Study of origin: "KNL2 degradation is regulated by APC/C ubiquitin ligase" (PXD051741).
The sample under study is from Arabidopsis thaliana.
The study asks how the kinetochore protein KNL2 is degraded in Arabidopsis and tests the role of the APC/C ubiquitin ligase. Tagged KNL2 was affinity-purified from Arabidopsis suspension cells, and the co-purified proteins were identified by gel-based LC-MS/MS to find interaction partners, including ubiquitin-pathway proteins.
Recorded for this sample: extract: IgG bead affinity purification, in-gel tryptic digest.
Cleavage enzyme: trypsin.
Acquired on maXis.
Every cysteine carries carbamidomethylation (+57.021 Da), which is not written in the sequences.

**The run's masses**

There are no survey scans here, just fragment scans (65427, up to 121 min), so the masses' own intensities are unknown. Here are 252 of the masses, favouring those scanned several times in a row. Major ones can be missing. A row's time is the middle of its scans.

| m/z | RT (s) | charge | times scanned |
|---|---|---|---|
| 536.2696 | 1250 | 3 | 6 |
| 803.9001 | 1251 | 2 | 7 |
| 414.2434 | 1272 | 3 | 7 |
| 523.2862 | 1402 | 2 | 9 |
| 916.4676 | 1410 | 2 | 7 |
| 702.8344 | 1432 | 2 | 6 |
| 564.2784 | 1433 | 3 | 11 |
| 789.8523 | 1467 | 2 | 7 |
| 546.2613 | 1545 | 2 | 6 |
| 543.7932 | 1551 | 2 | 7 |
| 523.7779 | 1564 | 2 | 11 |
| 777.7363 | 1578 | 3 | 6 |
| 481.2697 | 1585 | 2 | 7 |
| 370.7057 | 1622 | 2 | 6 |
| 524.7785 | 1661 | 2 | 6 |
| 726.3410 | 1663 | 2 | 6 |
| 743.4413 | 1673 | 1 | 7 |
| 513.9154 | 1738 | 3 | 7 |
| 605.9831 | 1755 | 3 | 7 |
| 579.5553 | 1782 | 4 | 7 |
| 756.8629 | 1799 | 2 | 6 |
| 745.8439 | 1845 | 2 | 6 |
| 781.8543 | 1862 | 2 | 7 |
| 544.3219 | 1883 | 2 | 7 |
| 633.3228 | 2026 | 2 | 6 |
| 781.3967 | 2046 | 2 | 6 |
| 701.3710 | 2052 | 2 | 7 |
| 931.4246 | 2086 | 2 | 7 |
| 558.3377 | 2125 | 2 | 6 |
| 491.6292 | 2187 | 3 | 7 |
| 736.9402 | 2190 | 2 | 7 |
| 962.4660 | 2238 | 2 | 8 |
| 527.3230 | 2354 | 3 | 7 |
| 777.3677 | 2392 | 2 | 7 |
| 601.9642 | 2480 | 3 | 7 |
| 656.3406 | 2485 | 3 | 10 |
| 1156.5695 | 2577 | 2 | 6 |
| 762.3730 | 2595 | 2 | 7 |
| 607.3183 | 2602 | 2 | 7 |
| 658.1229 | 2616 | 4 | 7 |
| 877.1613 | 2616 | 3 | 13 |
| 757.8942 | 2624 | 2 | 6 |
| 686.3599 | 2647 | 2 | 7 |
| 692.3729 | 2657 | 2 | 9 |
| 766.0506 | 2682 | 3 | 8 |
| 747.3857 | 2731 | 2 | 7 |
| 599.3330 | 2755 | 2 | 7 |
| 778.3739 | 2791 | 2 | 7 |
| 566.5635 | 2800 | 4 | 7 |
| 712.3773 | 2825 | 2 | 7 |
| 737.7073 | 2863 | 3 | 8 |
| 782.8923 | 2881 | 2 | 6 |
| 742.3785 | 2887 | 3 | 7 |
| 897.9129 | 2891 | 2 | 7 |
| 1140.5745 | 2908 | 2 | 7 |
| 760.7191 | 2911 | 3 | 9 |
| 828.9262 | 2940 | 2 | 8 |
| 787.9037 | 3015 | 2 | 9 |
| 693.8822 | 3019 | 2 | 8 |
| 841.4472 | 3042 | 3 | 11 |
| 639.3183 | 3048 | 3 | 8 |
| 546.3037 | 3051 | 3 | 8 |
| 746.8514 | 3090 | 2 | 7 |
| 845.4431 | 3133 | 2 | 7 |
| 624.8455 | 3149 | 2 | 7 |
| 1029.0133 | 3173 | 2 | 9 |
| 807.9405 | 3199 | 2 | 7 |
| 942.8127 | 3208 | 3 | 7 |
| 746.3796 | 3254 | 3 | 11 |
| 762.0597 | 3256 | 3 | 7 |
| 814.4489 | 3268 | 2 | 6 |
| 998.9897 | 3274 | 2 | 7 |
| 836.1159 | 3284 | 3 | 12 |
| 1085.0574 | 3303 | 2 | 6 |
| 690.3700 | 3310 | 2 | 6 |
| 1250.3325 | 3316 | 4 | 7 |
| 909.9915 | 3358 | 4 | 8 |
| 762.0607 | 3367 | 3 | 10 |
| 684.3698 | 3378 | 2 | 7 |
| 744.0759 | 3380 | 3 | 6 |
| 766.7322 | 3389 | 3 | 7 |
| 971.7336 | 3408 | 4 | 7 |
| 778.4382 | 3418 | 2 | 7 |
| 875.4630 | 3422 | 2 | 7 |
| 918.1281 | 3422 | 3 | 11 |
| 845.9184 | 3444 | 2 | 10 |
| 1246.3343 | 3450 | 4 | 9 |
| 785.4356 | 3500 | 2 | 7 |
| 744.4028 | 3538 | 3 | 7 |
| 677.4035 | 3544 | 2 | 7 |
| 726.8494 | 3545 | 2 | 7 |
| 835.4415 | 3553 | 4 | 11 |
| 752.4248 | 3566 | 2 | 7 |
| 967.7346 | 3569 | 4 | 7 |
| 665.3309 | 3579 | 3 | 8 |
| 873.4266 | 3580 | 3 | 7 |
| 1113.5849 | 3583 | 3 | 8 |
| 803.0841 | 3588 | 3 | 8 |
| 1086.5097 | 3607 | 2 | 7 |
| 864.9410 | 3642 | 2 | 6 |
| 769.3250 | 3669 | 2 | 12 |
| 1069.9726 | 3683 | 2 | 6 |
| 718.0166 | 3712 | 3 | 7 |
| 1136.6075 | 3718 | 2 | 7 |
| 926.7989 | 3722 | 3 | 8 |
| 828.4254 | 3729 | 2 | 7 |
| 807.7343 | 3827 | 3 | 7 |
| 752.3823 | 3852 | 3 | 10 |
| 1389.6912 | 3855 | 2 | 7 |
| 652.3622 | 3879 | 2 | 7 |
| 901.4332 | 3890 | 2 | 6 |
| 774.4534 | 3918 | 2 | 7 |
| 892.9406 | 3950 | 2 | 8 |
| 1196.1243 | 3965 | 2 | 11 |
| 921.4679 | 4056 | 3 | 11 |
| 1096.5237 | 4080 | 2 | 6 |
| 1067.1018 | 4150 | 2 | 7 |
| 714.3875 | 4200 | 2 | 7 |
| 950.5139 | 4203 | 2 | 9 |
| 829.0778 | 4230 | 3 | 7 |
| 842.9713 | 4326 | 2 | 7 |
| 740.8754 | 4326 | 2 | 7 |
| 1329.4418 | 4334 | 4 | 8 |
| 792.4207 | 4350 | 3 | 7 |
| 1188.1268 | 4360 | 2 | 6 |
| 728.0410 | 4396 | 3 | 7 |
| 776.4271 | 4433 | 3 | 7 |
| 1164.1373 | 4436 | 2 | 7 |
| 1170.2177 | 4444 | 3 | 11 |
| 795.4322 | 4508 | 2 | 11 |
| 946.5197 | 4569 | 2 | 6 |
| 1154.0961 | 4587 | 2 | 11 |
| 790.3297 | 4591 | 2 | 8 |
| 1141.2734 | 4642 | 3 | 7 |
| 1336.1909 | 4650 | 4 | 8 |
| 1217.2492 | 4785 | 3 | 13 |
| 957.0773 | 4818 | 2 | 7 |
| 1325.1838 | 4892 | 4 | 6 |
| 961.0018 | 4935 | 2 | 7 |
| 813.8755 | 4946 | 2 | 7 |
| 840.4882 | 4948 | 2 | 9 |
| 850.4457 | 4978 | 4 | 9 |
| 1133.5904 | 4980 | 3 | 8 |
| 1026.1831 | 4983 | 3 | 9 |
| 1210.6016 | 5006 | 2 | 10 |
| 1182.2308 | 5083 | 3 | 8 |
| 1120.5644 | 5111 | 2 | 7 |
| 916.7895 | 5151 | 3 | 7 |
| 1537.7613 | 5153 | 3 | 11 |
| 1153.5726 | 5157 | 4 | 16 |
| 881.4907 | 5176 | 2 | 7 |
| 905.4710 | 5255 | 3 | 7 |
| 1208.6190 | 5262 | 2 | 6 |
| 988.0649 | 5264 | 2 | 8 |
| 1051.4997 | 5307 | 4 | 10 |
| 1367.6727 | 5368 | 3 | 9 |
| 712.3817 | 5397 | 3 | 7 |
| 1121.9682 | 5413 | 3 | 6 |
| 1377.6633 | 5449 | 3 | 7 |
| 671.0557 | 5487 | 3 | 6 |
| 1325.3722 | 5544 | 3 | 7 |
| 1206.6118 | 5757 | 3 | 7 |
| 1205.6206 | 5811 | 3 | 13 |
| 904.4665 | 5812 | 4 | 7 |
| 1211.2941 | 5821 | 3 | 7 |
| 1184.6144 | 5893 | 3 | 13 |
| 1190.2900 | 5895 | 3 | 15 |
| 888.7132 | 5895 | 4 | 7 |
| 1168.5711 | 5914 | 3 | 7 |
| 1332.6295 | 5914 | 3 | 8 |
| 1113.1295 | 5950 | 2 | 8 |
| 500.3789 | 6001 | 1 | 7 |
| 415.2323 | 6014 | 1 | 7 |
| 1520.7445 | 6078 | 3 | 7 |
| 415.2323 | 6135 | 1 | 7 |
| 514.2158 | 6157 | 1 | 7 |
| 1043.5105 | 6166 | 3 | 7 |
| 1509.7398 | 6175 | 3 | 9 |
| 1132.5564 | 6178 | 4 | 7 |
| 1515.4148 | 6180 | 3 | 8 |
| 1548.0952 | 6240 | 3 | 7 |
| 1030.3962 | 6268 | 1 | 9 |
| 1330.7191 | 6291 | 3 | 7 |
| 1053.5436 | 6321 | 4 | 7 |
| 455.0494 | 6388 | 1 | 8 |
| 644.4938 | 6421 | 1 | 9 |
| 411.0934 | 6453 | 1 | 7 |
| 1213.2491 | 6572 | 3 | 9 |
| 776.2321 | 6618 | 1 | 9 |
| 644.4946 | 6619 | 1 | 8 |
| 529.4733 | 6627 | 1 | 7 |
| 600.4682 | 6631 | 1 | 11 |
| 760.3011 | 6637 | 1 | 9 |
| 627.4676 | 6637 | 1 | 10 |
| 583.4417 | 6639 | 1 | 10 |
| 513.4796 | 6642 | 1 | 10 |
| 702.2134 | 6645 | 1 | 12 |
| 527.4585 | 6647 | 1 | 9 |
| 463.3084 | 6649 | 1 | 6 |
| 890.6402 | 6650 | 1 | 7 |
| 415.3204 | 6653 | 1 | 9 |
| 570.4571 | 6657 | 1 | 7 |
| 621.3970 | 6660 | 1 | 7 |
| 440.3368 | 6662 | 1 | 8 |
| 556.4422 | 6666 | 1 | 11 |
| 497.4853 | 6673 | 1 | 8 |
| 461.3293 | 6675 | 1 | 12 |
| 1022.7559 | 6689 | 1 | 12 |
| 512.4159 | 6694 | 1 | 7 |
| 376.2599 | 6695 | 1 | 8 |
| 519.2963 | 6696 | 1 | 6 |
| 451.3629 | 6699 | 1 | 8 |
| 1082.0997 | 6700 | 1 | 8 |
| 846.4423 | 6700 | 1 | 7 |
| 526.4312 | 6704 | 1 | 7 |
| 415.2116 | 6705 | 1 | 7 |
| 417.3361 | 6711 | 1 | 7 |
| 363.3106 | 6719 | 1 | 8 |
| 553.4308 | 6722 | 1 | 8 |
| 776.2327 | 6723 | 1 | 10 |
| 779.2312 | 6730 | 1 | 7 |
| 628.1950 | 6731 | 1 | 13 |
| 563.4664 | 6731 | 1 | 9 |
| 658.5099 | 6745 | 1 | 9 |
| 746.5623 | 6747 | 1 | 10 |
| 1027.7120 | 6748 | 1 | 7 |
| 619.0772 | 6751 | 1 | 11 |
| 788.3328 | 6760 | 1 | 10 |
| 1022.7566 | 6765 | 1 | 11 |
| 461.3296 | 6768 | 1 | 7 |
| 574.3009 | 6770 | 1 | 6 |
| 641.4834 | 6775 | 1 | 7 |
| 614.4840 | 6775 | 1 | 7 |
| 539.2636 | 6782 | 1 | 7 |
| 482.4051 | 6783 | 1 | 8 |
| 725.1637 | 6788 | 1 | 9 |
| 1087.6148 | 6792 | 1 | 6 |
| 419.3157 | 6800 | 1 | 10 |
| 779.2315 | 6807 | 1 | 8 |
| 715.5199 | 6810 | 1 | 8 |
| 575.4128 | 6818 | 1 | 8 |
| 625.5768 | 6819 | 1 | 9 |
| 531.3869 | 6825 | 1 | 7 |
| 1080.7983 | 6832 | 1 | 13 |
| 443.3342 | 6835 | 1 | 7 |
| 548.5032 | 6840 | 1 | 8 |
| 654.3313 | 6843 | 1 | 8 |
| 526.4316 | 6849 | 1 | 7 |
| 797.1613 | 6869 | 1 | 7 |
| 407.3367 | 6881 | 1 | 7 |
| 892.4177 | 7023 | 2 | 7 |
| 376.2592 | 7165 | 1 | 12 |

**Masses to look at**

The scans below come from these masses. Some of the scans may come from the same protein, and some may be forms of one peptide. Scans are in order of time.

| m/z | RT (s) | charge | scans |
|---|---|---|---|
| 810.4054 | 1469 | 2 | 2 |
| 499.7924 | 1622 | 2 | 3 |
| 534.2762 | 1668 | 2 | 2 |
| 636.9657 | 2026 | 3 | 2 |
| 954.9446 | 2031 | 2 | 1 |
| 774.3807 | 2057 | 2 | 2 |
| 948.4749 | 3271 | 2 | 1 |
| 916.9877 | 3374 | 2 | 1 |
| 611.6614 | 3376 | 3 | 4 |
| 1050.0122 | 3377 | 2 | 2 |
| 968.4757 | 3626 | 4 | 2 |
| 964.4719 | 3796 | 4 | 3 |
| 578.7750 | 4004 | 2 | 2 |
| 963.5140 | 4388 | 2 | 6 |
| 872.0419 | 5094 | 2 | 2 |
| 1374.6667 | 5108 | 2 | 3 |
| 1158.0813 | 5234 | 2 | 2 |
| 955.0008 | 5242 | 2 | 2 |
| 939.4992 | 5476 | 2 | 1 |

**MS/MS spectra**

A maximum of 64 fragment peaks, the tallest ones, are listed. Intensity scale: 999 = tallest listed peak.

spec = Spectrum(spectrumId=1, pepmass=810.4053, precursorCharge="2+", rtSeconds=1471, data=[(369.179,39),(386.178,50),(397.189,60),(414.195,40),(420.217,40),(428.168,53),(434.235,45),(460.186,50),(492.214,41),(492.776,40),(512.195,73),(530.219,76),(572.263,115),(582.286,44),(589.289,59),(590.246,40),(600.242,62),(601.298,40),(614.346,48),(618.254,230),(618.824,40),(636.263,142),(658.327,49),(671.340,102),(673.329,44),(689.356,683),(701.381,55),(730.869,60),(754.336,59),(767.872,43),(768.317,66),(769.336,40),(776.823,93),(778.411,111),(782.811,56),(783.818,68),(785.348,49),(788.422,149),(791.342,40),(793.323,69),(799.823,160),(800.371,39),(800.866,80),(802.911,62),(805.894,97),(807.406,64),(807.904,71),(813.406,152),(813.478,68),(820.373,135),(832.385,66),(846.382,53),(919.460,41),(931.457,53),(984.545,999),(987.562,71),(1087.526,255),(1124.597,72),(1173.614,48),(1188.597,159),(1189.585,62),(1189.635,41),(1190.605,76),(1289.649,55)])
Candidates, best first: {"ASTATGM(ox)PVVPATASSR": "90%"}
Protein: Mediator of RNA polymerase II transcription subunit 14 (MED14, Q9SR02)
Fragment assignments:
- 420.22: y4
- 689.36: y7
- 788.42: y8
- 984.55: y10
- 492.78: y10^2
- 1188.60: y12
- 1289.65: y13
- 636.26: b7
- 832.39: b9
- 931.46: b10
- 671.34: y7-H2O
- 1124.60: y12-CH4SO
- 414.20: b5-H2O
- 572.26: b7-CH4SO
- 618.25: b7-H2O

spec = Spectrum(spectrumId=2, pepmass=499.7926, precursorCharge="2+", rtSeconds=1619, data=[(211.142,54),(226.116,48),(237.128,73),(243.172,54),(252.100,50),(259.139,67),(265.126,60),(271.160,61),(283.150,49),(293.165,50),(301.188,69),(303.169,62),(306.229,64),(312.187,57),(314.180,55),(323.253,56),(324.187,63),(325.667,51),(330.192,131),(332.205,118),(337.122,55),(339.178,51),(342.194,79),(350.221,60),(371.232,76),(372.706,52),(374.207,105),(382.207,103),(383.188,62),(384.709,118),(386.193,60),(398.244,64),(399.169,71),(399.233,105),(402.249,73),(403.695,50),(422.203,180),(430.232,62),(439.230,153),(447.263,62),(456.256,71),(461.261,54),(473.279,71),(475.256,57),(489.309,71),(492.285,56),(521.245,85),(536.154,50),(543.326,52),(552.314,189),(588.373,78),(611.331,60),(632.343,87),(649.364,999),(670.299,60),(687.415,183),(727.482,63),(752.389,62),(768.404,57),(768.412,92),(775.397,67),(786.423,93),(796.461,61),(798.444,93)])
Candidates, best first: {"LVHPIYTR": "95%"}
Protein: F17A17.37 protein (ATHA2-1, Q9SFB1)
Fragment assignments:
- 439.23: y3
- 552.31: y4
- 649.36: y5
- 786.42: y6
- 350.22: b3
- 447.26: b4
- 259.14: y2-NH3
- 422.20: y3-NH3
- 632.34: y5-NH3
- 768.41: y6-H2O
- 384.71: y6-H2O^2
- 332.21: b3-H2O
- 374.21: internal-PIY
- 475.26: internal-PIYT

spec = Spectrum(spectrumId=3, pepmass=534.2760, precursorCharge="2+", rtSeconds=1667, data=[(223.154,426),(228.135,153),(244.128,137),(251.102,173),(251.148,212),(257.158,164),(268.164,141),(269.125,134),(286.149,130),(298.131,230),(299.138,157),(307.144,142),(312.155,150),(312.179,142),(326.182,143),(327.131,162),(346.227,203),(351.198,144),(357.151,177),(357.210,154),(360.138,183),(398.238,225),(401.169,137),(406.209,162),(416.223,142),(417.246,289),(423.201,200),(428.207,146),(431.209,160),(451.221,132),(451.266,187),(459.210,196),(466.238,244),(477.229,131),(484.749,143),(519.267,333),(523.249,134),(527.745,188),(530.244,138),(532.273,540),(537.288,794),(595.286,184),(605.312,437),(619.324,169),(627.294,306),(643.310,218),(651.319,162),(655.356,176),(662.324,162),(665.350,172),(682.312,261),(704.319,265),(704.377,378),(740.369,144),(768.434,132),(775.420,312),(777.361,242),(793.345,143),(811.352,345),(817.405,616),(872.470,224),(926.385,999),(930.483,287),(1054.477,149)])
Candidates, best first: {"HILGDDLER": "99%"}
Protein: Mediator of RNA polymerase II transcription subunit 14 (MED14, Q9SR02)
Fragment assignments:
- 417.25: y3
- 532.27: y4
- 704.32: y6
- 817.41: y7
- 930.48: y8
- 251.15: b2
- 651.32: b6
- 286.15: y2-H2O
- 346.23: b3-H2O
- 223.15: a2
- 401.17: internal-LGDD

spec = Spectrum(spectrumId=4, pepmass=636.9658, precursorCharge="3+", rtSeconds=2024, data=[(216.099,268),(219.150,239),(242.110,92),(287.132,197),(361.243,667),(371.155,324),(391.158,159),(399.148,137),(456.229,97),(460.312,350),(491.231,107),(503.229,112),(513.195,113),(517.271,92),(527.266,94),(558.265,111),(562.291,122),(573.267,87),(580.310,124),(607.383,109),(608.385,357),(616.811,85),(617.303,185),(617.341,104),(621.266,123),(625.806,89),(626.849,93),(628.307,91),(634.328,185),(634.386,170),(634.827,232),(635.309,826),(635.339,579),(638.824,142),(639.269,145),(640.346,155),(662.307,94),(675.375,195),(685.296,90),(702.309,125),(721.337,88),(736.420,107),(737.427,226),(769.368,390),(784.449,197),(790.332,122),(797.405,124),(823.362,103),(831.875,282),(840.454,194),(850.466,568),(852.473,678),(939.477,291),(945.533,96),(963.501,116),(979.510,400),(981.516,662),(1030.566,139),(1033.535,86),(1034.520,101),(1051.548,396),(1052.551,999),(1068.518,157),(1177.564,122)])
Candidates, best first: {"FVSSFSDAEGINQASGHR": "90%"}
Protein: Mediator of RNA polymerase II transcription subunit 14 (MED14, Q9SR02)
Fragment assignments:
- 456.23: y4
- 527.27: y5
- 769.37: y7
- 939.48: y9
- 1068.52: y10
- 831.88: y16^2
- 662.31: y13-H2O^2
- 823.36: b8-H2O
- 219.15: a2

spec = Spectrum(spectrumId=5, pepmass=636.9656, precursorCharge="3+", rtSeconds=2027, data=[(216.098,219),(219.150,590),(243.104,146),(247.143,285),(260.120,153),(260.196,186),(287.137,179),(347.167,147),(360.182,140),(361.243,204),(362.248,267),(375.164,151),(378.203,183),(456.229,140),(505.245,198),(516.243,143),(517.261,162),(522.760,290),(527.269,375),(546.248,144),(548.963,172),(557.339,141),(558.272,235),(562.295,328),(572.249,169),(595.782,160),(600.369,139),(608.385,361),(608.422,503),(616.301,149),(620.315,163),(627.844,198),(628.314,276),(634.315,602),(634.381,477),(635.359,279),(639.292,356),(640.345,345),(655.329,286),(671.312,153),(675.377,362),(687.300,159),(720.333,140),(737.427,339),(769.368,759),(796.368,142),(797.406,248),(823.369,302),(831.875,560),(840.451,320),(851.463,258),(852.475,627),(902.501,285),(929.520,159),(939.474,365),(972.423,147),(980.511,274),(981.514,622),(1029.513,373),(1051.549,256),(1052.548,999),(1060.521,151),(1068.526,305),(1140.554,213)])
Same precursor as scan 4 and at about the same time. Shared peaks include that scan's y4, y5, y7, y9, y10 and y16^2.
Candidates, best first: {"FVSSFSDAEGINQASGHR": "90%"}
Protein: Mediator of RNA polymerase II transcription subunit 14 (MED14, Q9SR02)
Fragment assignments:
- 456.23: y4
- 527.27: y5
- 655.33: y6
- 769.37: y7
- 939.47: y9
- 1068.53: y10
- 671.31: y13^2
- 831.88: y16^2
- 247.14: b2
- 823.37: b8-H2O
- 219.15: a2
- 216.10: internal-ASG
- 287.14: internal-QAS

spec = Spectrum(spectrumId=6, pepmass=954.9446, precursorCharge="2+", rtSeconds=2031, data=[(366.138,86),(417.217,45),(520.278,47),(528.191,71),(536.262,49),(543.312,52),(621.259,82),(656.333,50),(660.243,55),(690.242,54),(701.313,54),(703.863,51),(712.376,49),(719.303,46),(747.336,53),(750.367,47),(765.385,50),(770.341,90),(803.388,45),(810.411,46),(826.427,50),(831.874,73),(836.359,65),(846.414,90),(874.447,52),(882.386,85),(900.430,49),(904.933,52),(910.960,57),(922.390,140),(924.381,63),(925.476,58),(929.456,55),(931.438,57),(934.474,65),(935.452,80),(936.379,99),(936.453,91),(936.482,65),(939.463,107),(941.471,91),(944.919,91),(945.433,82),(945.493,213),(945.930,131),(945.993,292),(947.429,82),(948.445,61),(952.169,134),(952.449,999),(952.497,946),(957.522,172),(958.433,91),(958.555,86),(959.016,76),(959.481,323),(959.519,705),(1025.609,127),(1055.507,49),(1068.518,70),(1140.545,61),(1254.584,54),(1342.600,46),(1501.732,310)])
Same neutral mass as scan 5, at another charge and at about the same time. Recurring here: that scan's y9, y10 and y16^2.
Candidates, best first: {"FVSSFSDAEGINQASGHR": "90%"}
Protein: Mediator of RNA polymerase II transcription subunit 14 (MED14, Q9SR02)
Fragment assignments:
- 939.46: y9
- 1068.52: y10
- 831.87: y16^2
- 770.34: b7
- 1254.58: b12
- 945.93: precursor-H2O^2

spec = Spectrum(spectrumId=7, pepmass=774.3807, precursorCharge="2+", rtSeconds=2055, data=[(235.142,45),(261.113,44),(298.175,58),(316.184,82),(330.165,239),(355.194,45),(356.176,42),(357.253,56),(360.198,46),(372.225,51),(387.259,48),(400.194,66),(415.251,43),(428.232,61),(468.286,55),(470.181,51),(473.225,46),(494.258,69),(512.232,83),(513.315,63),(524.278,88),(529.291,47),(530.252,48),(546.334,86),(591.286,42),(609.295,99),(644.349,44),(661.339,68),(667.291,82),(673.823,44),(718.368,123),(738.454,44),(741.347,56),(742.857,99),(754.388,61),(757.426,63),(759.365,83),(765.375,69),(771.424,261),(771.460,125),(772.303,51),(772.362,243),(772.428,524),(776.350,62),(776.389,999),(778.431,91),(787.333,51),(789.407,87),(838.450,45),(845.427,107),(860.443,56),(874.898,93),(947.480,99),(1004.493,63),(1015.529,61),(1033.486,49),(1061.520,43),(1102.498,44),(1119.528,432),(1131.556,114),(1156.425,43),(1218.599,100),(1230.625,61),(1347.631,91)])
Candidates, best first: {"TVEVN(deam)GSAAGDLTQGK": "99%"}
Protein: Mediator of RNA polymerase II transcription subunit 14 (MED14, Q9SR02)
Fragment assignments:
- 546.33: y5
- 661.34: y6
- 718.37: y7
- 789.41: y8
- 860.44: y9
- 947.48: y10
- 1004.49: y11
- 1119.53: y12
- 1218.60: y13
- 1347.63: y14
- 330.17: b3
- 759.37: b8
- 529.29: y5-NH3
- 1102.50: y12-NH3
- 741.35: b8-H2O
- 765.38: precursor-H2O^2

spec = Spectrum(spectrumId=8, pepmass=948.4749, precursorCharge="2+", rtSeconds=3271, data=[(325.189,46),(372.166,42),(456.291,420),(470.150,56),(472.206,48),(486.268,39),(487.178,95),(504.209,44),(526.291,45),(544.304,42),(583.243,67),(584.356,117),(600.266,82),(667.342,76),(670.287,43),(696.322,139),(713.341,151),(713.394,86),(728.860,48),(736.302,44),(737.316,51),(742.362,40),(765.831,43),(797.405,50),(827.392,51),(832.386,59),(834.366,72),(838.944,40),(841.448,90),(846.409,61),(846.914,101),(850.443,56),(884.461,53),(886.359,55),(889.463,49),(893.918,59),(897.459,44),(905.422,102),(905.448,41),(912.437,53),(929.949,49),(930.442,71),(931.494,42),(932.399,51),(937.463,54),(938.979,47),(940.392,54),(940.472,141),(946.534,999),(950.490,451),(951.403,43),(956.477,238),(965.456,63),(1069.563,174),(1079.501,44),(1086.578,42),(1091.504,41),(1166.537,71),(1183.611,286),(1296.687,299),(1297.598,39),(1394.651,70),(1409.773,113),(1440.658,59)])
Candidates, best first: {"DNEGALLNLDQEQPALR": "99%"}
Protein: Mediator of RNA polymerase II transcription subunit 14 (MED14, Q9SR02)
Fragment assignments:
- 456.29: y4
- 584.36: y5
- 713.39: y6
- 841.45: y7
- 956.48: y8
- 1069.56: y9
- 1183.61: y10
- 1296.69: y11
- 1409.77: y12
- 487.18: b5
- 600.27: b6
- 713.34: b7
- 827.39: b8
- 940.47: b9
- 1440.66: b13
- 470.15: b5-NH3
- 583.24: b6-NH3
- 696.32: b7-NH3
- 1166.54: b11-NH3

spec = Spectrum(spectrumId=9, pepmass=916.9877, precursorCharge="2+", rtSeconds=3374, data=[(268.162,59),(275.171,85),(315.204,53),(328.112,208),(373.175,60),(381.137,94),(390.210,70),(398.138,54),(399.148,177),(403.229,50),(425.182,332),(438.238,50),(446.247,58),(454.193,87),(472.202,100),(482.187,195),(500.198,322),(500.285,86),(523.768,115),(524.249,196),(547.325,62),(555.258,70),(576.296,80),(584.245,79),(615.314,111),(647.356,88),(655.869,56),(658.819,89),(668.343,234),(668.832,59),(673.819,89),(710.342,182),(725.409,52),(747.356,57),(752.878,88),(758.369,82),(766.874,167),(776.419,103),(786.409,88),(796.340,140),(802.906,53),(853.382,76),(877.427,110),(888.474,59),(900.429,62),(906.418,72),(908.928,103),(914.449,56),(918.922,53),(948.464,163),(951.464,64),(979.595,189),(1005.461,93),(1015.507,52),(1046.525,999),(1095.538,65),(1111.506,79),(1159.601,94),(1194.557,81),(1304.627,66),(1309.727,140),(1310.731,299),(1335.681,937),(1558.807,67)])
Candidates, best first: {"YFNVPFGHAAIELVAGK": "90%"}
Protein: F17A17.37 protein (ATHA2-1, Q9SFB1)
Fragment assignments:
- 275.17: y3
- 1309.73: y13
- 425.18: b3
- 524.25: b4
- 1558.81: b14

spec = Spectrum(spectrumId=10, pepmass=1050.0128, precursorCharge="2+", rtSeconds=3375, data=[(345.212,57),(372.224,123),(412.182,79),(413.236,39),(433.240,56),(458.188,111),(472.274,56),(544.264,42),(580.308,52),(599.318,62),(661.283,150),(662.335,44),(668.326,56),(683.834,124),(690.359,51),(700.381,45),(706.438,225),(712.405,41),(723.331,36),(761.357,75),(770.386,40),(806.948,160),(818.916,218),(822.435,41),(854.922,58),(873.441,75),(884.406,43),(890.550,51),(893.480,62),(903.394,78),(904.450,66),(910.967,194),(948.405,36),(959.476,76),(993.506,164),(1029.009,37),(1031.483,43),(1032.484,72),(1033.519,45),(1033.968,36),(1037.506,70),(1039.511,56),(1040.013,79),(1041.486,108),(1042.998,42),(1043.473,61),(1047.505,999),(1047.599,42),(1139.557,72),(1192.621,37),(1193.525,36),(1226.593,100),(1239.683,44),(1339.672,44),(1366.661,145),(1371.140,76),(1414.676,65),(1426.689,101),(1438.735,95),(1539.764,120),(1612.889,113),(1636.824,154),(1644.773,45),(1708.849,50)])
Candidates, best first: {"YDPEGVVLSYQSVEADSIK": "90%"}
Protein: Mediator of RNA polymerase II transcription subunit 14 (MED14, Q9SR02)
Fragment assignments:
- 662.34: y6
- 1139.56: y10
- 1226.59: y11
- 1339.67: y12
- 1438.74: y13
- 910.97: y17^2
- 661.28: b6
- 873.44: b8
- 959.48: y9-NH3

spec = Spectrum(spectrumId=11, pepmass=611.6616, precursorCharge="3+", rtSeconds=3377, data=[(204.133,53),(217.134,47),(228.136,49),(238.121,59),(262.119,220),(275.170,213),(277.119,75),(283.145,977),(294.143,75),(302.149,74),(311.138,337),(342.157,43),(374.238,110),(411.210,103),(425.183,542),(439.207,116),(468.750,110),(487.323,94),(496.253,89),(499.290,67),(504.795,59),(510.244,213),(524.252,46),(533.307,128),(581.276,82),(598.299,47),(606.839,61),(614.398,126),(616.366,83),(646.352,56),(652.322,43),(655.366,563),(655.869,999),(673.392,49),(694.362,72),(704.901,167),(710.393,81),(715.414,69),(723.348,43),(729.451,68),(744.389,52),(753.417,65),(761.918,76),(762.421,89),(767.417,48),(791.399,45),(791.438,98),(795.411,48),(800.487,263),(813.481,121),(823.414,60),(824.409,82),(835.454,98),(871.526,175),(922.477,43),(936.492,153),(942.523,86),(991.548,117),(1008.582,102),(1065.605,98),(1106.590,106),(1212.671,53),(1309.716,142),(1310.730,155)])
The same neutral mass as scan 9, at another charge and at about the same time. Shared peaks include scan 9's b3, b4, y3 and y13.
Candidates, best first: {"YFNVPFGHAAIELVAGK": "99%"}
Protein: F17A17.37 protein (ATHA2-1, Q9SFB1)
Fragment assignments:
- 204.13: y2
- 275.17: y3
- 374.24: y4
- 487.32: y5
- 616.37: y6
- 729.45: y7
- 800.49: y8
- 871.53: y9
- 1008.58: y10
- 504.80: y10^2
- 1065.61: y11
- 533.31: y11^2
- 1212.67: y12
- 606.84: y12^2
- 1309.72: y13
- 655.37: y13^2
- 704.90: y14^2
- 761.92: y15^2
- 835.45: y16^2
- 311.14: b2
- 425.18: b3
- 524.25: b4
- 991.55: y10-NH3
- 283.15: a2
- 496.25: a4
- 228.14: internal-VAG
- 262.12: internal-FN
- 302.15: internal-PFG
- 342.16: internal-FGH
- 439.21: internal-PFGH
- 510.24: internal-PFGHA
- 762.42: y15^2+i
- 1310.73: y13+i

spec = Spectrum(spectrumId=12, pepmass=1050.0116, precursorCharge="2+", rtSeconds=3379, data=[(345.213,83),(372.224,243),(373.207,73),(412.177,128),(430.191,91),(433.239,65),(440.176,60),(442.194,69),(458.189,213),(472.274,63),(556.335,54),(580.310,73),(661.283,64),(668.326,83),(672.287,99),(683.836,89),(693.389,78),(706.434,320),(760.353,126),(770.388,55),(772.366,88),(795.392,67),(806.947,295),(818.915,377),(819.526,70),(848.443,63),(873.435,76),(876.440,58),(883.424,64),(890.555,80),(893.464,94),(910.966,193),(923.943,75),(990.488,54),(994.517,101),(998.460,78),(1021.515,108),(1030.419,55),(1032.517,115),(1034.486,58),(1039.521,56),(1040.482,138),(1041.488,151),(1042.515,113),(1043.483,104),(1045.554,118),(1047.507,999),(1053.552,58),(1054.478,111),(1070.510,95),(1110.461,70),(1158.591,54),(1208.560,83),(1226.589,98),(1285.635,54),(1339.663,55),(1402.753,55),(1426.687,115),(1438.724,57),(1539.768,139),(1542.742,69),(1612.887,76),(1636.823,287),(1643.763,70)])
Same precursor as scan 10 and at about the same time. Recurring here: that scan's b6, b8, y11, y12 and y17^2.
Candidates, best first: {"YDPEGVVLSYQSVEADSIK": "90%"}
Protein: Mediator of RNA polymerase II transcription subunit 14 (MED14, Q9SR02)
Fragment assignments:
- 848.44: y8
- 1226.59: y11
- 1339.66: y12
- 910.97: y17^2
- 661.28: b6
- 760.35: b7
- 873.44: b8
- 1041.49: precursor-NH3^2

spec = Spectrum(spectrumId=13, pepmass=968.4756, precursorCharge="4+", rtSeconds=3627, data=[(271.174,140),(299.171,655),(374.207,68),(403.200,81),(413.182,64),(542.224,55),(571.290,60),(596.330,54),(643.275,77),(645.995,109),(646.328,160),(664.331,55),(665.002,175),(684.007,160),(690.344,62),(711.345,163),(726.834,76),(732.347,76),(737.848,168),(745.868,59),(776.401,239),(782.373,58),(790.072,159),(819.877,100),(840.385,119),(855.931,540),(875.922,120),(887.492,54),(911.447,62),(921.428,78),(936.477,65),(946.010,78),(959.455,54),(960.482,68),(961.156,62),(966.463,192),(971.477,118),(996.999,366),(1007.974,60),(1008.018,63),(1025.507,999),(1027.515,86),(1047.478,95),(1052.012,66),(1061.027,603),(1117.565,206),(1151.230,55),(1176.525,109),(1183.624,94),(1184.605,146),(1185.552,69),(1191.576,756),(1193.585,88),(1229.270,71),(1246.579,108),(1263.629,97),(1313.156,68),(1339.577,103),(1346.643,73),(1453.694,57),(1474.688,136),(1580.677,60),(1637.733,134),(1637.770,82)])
Candidates, best first: {"NALPEWETTGFVEYIAGGPQPGGM(ox)YFPVAHGVHAVR": "90%"}
Protein: F17A17.37 protein (ATHA2-1, Q9SFB1)
Fragment assignments:
- 855.93: y16^2
- 646.00: y18^3
- 997.00: y19^2
- 665.00: y19^3
- 1025.51: y20^2
- 684.01: y20^3
- 1061.03: y21^2
- 1117.57: y22^2
- 1263.63: y24^2
- 1313.16: y25^2
- 1191.58: y33^3
- 1229.27: y34^3
- 299.17: b3
- 711.35: b6
- 840.39: b7
- 1246.58: b11
- 1474.69: b13
- 911.45: y17-NH3^2
- 271.17: a3
- 413.18: internal-PEW
- 542.22: internal-PEWE
- 643.28: internal-PEWET
- 646.33: y18^3+i

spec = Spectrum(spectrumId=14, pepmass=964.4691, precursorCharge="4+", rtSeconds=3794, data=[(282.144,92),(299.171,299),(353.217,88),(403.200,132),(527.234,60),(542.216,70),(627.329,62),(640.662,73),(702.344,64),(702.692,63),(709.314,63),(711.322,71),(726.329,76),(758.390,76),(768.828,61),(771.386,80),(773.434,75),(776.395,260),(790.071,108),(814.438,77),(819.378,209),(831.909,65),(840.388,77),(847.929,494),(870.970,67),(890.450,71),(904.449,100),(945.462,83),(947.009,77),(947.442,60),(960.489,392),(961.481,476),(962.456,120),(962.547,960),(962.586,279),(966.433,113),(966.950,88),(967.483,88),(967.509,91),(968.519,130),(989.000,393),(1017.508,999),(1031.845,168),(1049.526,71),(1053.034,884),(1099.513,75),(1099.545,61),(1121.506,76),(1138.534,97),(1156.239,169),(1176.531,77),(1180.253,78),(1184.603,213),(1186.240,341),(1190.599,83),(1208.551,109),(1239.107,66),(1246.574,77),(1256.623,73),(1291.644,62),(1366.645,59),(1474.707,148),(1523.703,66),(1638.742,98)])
Against scan 13, the neutral mass is about 16.03 Da lighter. The peaks in common include scan 13's b3, b7 and b11. Shifted by that mass, divided by the ion's charge: that scan's y16^2 to 847.93, y18^3 to 640.66, y19^2 to 989.00, y20^2 to 1017.51, y21^2 to 1053.03.
Candidates, best first: {"NALPEWETTGFVEYIAGGPQPGGMYFPVAHGVHAVR": "90%"}
Protein: F17A17.37 protein (ATHA2-1, Q9SFB1)
Fragment assignments:
- 847.93: y16^2
- 960.49: y18^2
- 640.66: y18^3
- 989.00: y19^2
- 1017.51: y20^2
- 1053.03: y21^2
- 1186.24: y33^3
- 299.17: b3
- 840.39: b7
- 1099.51: b10
- 1246.57: b11
- 282.14: b3-NH3

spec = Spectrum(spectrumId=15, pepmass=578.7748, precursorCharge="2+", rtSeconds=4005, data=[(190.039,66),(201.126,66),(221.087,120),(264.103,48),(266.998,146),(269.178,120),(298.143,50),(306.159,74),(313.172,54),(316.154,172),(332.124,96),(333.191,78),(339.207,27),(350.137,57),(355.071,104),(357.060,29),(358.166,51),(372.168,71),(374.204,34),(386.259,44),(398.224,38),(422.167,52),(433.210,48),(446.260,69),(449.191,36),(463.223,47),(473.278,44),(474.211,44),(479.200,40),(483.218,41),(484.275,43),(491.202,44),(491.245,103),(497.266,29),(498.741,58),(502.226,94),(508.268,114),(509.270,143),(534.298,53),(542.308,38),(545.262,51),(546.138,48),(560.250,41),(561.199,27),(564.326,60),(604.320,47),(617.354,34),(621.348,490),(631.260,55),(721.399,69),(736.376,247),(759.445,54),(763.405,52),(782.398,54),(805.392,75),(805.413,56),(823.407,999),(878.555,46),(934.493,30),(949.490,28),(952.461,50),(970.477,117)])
Candidates, best first: {"DAFSDIWFR": "99%"}
Protein: Mediator of RNA polymerase II transcription subunit 14 (MED14, Q9SR02)
Fragment assignments:
- 508.27: y3
- 621.35: y4
- 736.38: y5
- 823.41: y6
- 970.48: y7
- 604.32: y4-NH3
- 805.39: y6-H2O
- 952.46: y7-H2O
- 502.23: internal-SDIW

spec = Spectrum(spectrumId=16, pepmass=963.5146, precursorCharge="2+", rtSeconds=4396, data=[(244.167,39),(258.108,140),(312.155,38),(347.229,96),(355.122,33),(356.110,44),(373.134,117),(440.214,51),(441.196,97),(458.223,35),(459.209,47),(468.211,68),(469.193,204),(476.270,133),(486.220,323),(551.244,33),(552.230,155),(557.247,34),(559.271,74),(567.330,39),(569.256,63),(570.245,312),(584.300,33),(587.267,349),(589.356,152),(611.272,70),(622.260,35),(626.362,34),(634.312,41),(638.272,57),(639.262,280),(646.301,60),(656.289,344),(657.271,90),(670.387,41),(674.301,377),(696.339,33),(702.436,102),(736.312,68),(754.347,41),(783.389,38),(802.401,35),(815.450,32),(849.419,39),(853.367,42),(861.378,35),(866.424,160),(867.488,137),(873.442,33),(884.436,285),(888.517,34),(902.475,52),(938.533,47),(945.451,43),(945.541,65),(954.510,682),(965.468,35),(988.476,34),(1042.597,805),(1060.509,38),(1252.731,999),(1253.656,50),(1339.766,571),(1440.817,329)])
Candidates, best first: {"QEDLTSPLPGWIIESLK": "99%"}
Protein: F17A17.37 protein (ATHA2-1, Q9SFB1)
Fragment assignments:
- 347.23: y3
- 476.27: y4
- 589.36: y5
- 702.44: y6
- 888.52: y7
- 945.54: y8
- 1042.60: y9
- 1252.73: y11
- 1339.77: y12
- 670.39: y12^2
- 1440.82: y13
- 258.11: b2
- 373.13: b3
- 486.22: b4
- 587.27: b5
- 674.30: b6
- 884.44: b8
- 355.12: b3-H2O
- 356.11: b3-NH3
- 468.21: b4-H2O
- 469.19: b4-NH3
- 569.26: b5-H2O
- 570.25: b5-NH3
- 656.29: b6-H2O
- 657.27: b6-NH3
- 866.42: b8-H2O
- 458.22: a4
- 559.27: a5
- 646.30: a6
- 954.51: precursor-H2O^2
- 459.21: internal-EDLT
- 567.33: internal-PGWII

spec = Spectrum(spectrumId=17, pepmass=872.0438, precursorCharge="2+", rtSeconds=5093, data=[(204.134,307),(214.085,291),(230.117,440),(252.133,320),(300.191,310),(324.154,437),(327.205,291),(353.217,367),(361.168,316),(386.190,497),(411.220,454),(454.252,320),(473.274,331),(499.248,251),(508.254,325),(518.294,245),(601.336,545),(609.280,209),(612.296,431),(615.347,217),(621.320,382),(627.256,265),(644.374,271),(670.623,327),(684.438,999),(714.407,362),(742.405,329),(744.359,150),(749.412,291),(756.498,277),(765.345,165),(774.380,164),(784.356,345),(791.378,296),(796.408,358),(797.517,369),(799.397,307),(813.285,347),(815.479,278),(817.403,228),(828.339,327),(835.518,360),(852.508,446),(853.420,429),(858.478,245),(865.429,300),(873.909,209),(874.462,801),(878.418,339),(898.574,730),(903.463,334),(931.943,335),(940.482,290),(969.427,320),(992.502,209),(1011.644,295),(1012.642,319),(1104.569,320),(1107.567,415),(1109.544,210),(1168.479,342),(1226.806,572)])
Candidates, best first: {"VASFITLLTLPISVLR": "90%"}
Protein: Mediator of RNA polymerase II transcription subunit 14 (MED14, Q9SR02)
Fragment assignments:
- 684.44: y6
- 797.52: y7
- 898.57: y8
- 1011.64: y9
- 518.29: b5
- 601.34: b6-H2O
- 714.41: b7-H2O
- 1012.64: y9+i

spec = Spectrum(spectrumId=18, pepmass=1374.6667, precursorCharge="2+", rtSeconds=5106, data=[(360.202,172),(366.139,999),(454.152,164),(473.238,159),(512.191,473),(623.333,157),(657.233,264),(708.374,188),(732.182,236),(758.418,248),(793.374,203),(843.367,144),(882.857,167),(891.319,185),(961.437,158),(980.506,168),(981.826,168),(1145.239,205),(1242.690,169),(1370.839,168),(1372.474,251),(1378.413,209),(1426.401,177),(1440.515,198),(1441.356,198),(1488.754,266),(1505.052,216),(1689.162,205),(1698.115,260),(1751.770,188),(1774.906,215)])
Candidates, best first: unidentified

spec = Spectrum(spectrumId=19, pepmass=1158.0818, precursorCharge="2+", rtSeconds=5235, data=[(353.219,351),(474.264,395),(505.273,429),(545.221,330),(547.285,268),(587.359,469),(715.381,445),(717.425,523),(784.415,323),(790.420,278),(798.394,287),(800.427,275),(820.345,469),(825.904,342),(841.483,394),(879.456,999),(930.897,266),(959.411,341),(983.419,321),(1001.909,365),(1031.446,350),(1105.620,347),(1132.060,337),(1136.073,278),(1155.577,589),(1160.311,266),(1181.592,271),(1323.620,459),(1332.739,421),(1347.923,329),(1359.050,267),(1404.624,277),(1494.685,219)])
Candidates, best first: {"DGVSEGQFYQVLLYELDAIR": "90%"}
Protein: Protein argonaute 1 (AGO1, O04379) (or a close relative)
Fragment assignments:
- 474.26: y4
- 587.36: y5
- 879.46: y7
- 1105.62: y9
- 1332.74: y11
- 545.22: b6
- 820.35: b8
- 983.42: b9
- 1323.62: b12

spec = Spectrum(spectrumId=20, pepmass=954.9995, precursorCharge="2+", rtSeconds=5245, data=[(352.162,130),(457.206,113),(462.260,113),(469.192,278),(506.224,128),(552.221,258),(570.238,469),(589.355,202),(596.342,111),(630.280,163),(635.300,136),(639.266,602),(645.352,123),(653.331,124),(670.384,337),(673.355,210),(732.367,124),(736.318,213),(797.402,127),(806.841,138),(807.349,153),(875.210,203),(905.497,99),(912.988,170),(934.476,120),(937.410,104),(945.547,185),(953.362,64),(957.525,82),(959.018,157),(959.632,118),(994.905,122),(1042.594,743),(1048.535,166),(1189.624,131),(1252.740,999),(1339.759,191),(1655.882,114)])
Against scan 16, the neutral mass is about 17.03 Da lighter. The peaks in common include that scan's y5, y8, y9, y12 and y12^2. Shifted by that mass: scan 16's b4 to 469.19, b5 to 570.24.
Candidates, best first: {"(pyro)-QEDLTSPLPGWIIESLK": "90%"}
Protein: F17A17.37 protein (ATHA2-1, Q9SFB1)
Fragment assignments:
- 589.36: y5
- 945.55: y8
- 1042.59: y9
- 1339.76: y12
- 670.38: y12^2
- 469.19: b4
- 570.24: b5
- 639.27: b6-H2O
- 736.32: b7-H2O

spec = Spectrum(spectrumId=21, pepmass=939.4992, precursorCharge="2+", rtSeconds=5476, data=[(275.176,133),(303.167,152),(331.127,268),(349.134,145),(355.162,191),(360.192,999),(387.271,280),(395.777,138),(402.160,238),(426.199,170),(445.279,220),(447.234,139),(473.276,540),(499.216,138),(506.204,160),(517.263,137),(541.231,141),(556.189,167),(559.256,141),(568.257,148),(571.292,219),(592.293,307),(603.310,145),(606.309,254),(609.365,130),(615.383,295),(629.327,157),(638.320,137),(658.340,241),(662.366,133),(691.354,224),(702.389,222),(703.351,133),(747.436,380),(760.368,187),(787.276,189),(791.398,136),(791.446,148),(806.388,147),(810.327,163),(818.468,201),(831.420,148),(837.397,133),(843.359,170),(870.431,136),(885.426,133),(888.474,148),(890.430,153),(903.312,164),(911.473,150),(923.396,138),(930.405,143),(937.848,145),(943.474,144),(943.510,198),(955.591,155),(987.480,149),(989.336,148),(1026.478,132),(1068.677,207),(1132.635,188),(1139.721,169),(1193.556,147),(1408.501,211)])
Candidates, best first: {"(pyro)-QSDAPQEALQVLDIVLR": "90%"}
Protein: Protein argonaute 1 (AGO1, O04379)
Fragment assignments:
- 387.27: y3
- 615.38: y5
- 955.59: y8
- 1068.68: y9
- 1139.72: y10
- 747.44: y13^2
- 810.33: b8

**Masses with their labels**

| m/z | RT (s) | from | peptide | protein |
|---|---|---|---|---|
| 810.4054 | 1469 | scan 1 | ASTATGM(ox)PVVPATASSR | MED14 |
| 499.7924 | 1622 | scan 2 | LVHPIYTR | ATHA2-1 |
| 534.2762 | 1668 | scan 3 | HILGDDLER | MED14 |
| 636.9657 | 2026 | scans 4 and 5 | FVSSFSDAEGINQASGHR | MED14 |
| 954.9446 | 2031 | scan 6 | FVSSFSDAEGINQASGHR | MED14 |
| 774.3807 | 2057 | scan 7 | TVEVN(deam)GSAAGDLTQGK | MED14 |
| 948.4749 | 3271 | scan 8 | DNEGALLNLDQEQPALR | MED14 |
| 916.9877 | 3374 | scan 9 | YFNVPFGHAAIELVAGK | ATHA2-1 |
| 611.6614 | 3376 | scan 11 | YFNVPFGHAAIELVAGK | ATHA2-1 |
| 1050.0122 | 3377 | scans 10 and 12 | YDPEGVVLSYQSVEADSIK | MED14 |
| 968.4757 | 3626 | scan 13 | NALPEWETTGFVEYIAGGPQPGGM(ox)YFPVAHGVHAVR | ATHA2-1 |
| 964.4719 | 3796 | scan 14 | NALPEWETTGFVEYIAGGPQPGGMYFPVAHGVHAVR | ATHA2-1 |
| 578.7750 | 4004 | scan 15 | DAFSDIWFR | MED14 |
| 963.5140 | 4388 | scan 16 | QEDLTSPLPGWIIESLK | ATHA2-1 |
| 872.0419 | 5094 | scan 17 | VASFITLLTLPISVLR | MED14 |
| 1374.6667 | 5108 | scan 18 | unknown | - |
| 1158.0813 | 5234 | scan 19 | DGVSEGQFYQVLLYELDAIR | AGO1 (or a close relative) |
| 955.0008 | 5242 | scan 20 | (pyro)-QEDLTSPLPGWIIESLK | ATHA2-1 |
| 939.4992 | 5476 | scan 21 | (pyro)-QSDAPQEALQVLDIVLR | AGO1 |

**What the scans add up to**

- Scans 1, 3, 4, 5, 6, 7, 8, 10, 12, 15 and 17: 8 peptides of Mediator of RNA polymerase II transcription subunit 14 (MED14, Q9SR02). These scans cover residues 229-237, 600-617, 896-904, 970-988, 1131-1147, 1417-1433, 1503-1518 and 1652-1667 of its 1703 residues.
- Scans 2, 9, 11, 13, 14, 16 and 20: 4 peptides of F17A17.37 protein (ATHA2-1, Q9SFB1). These scans cover residues 52-87, 185-192, 221-237 and 246-262 of its 365 residues.
- Scans 19 and 21: 2 peptides of Protein argonaute 1 (AGO1, O04379). These scans cover residues 310-326 and 846-865 of its 1048 residues. 1 of the peptides could also come from a close relative.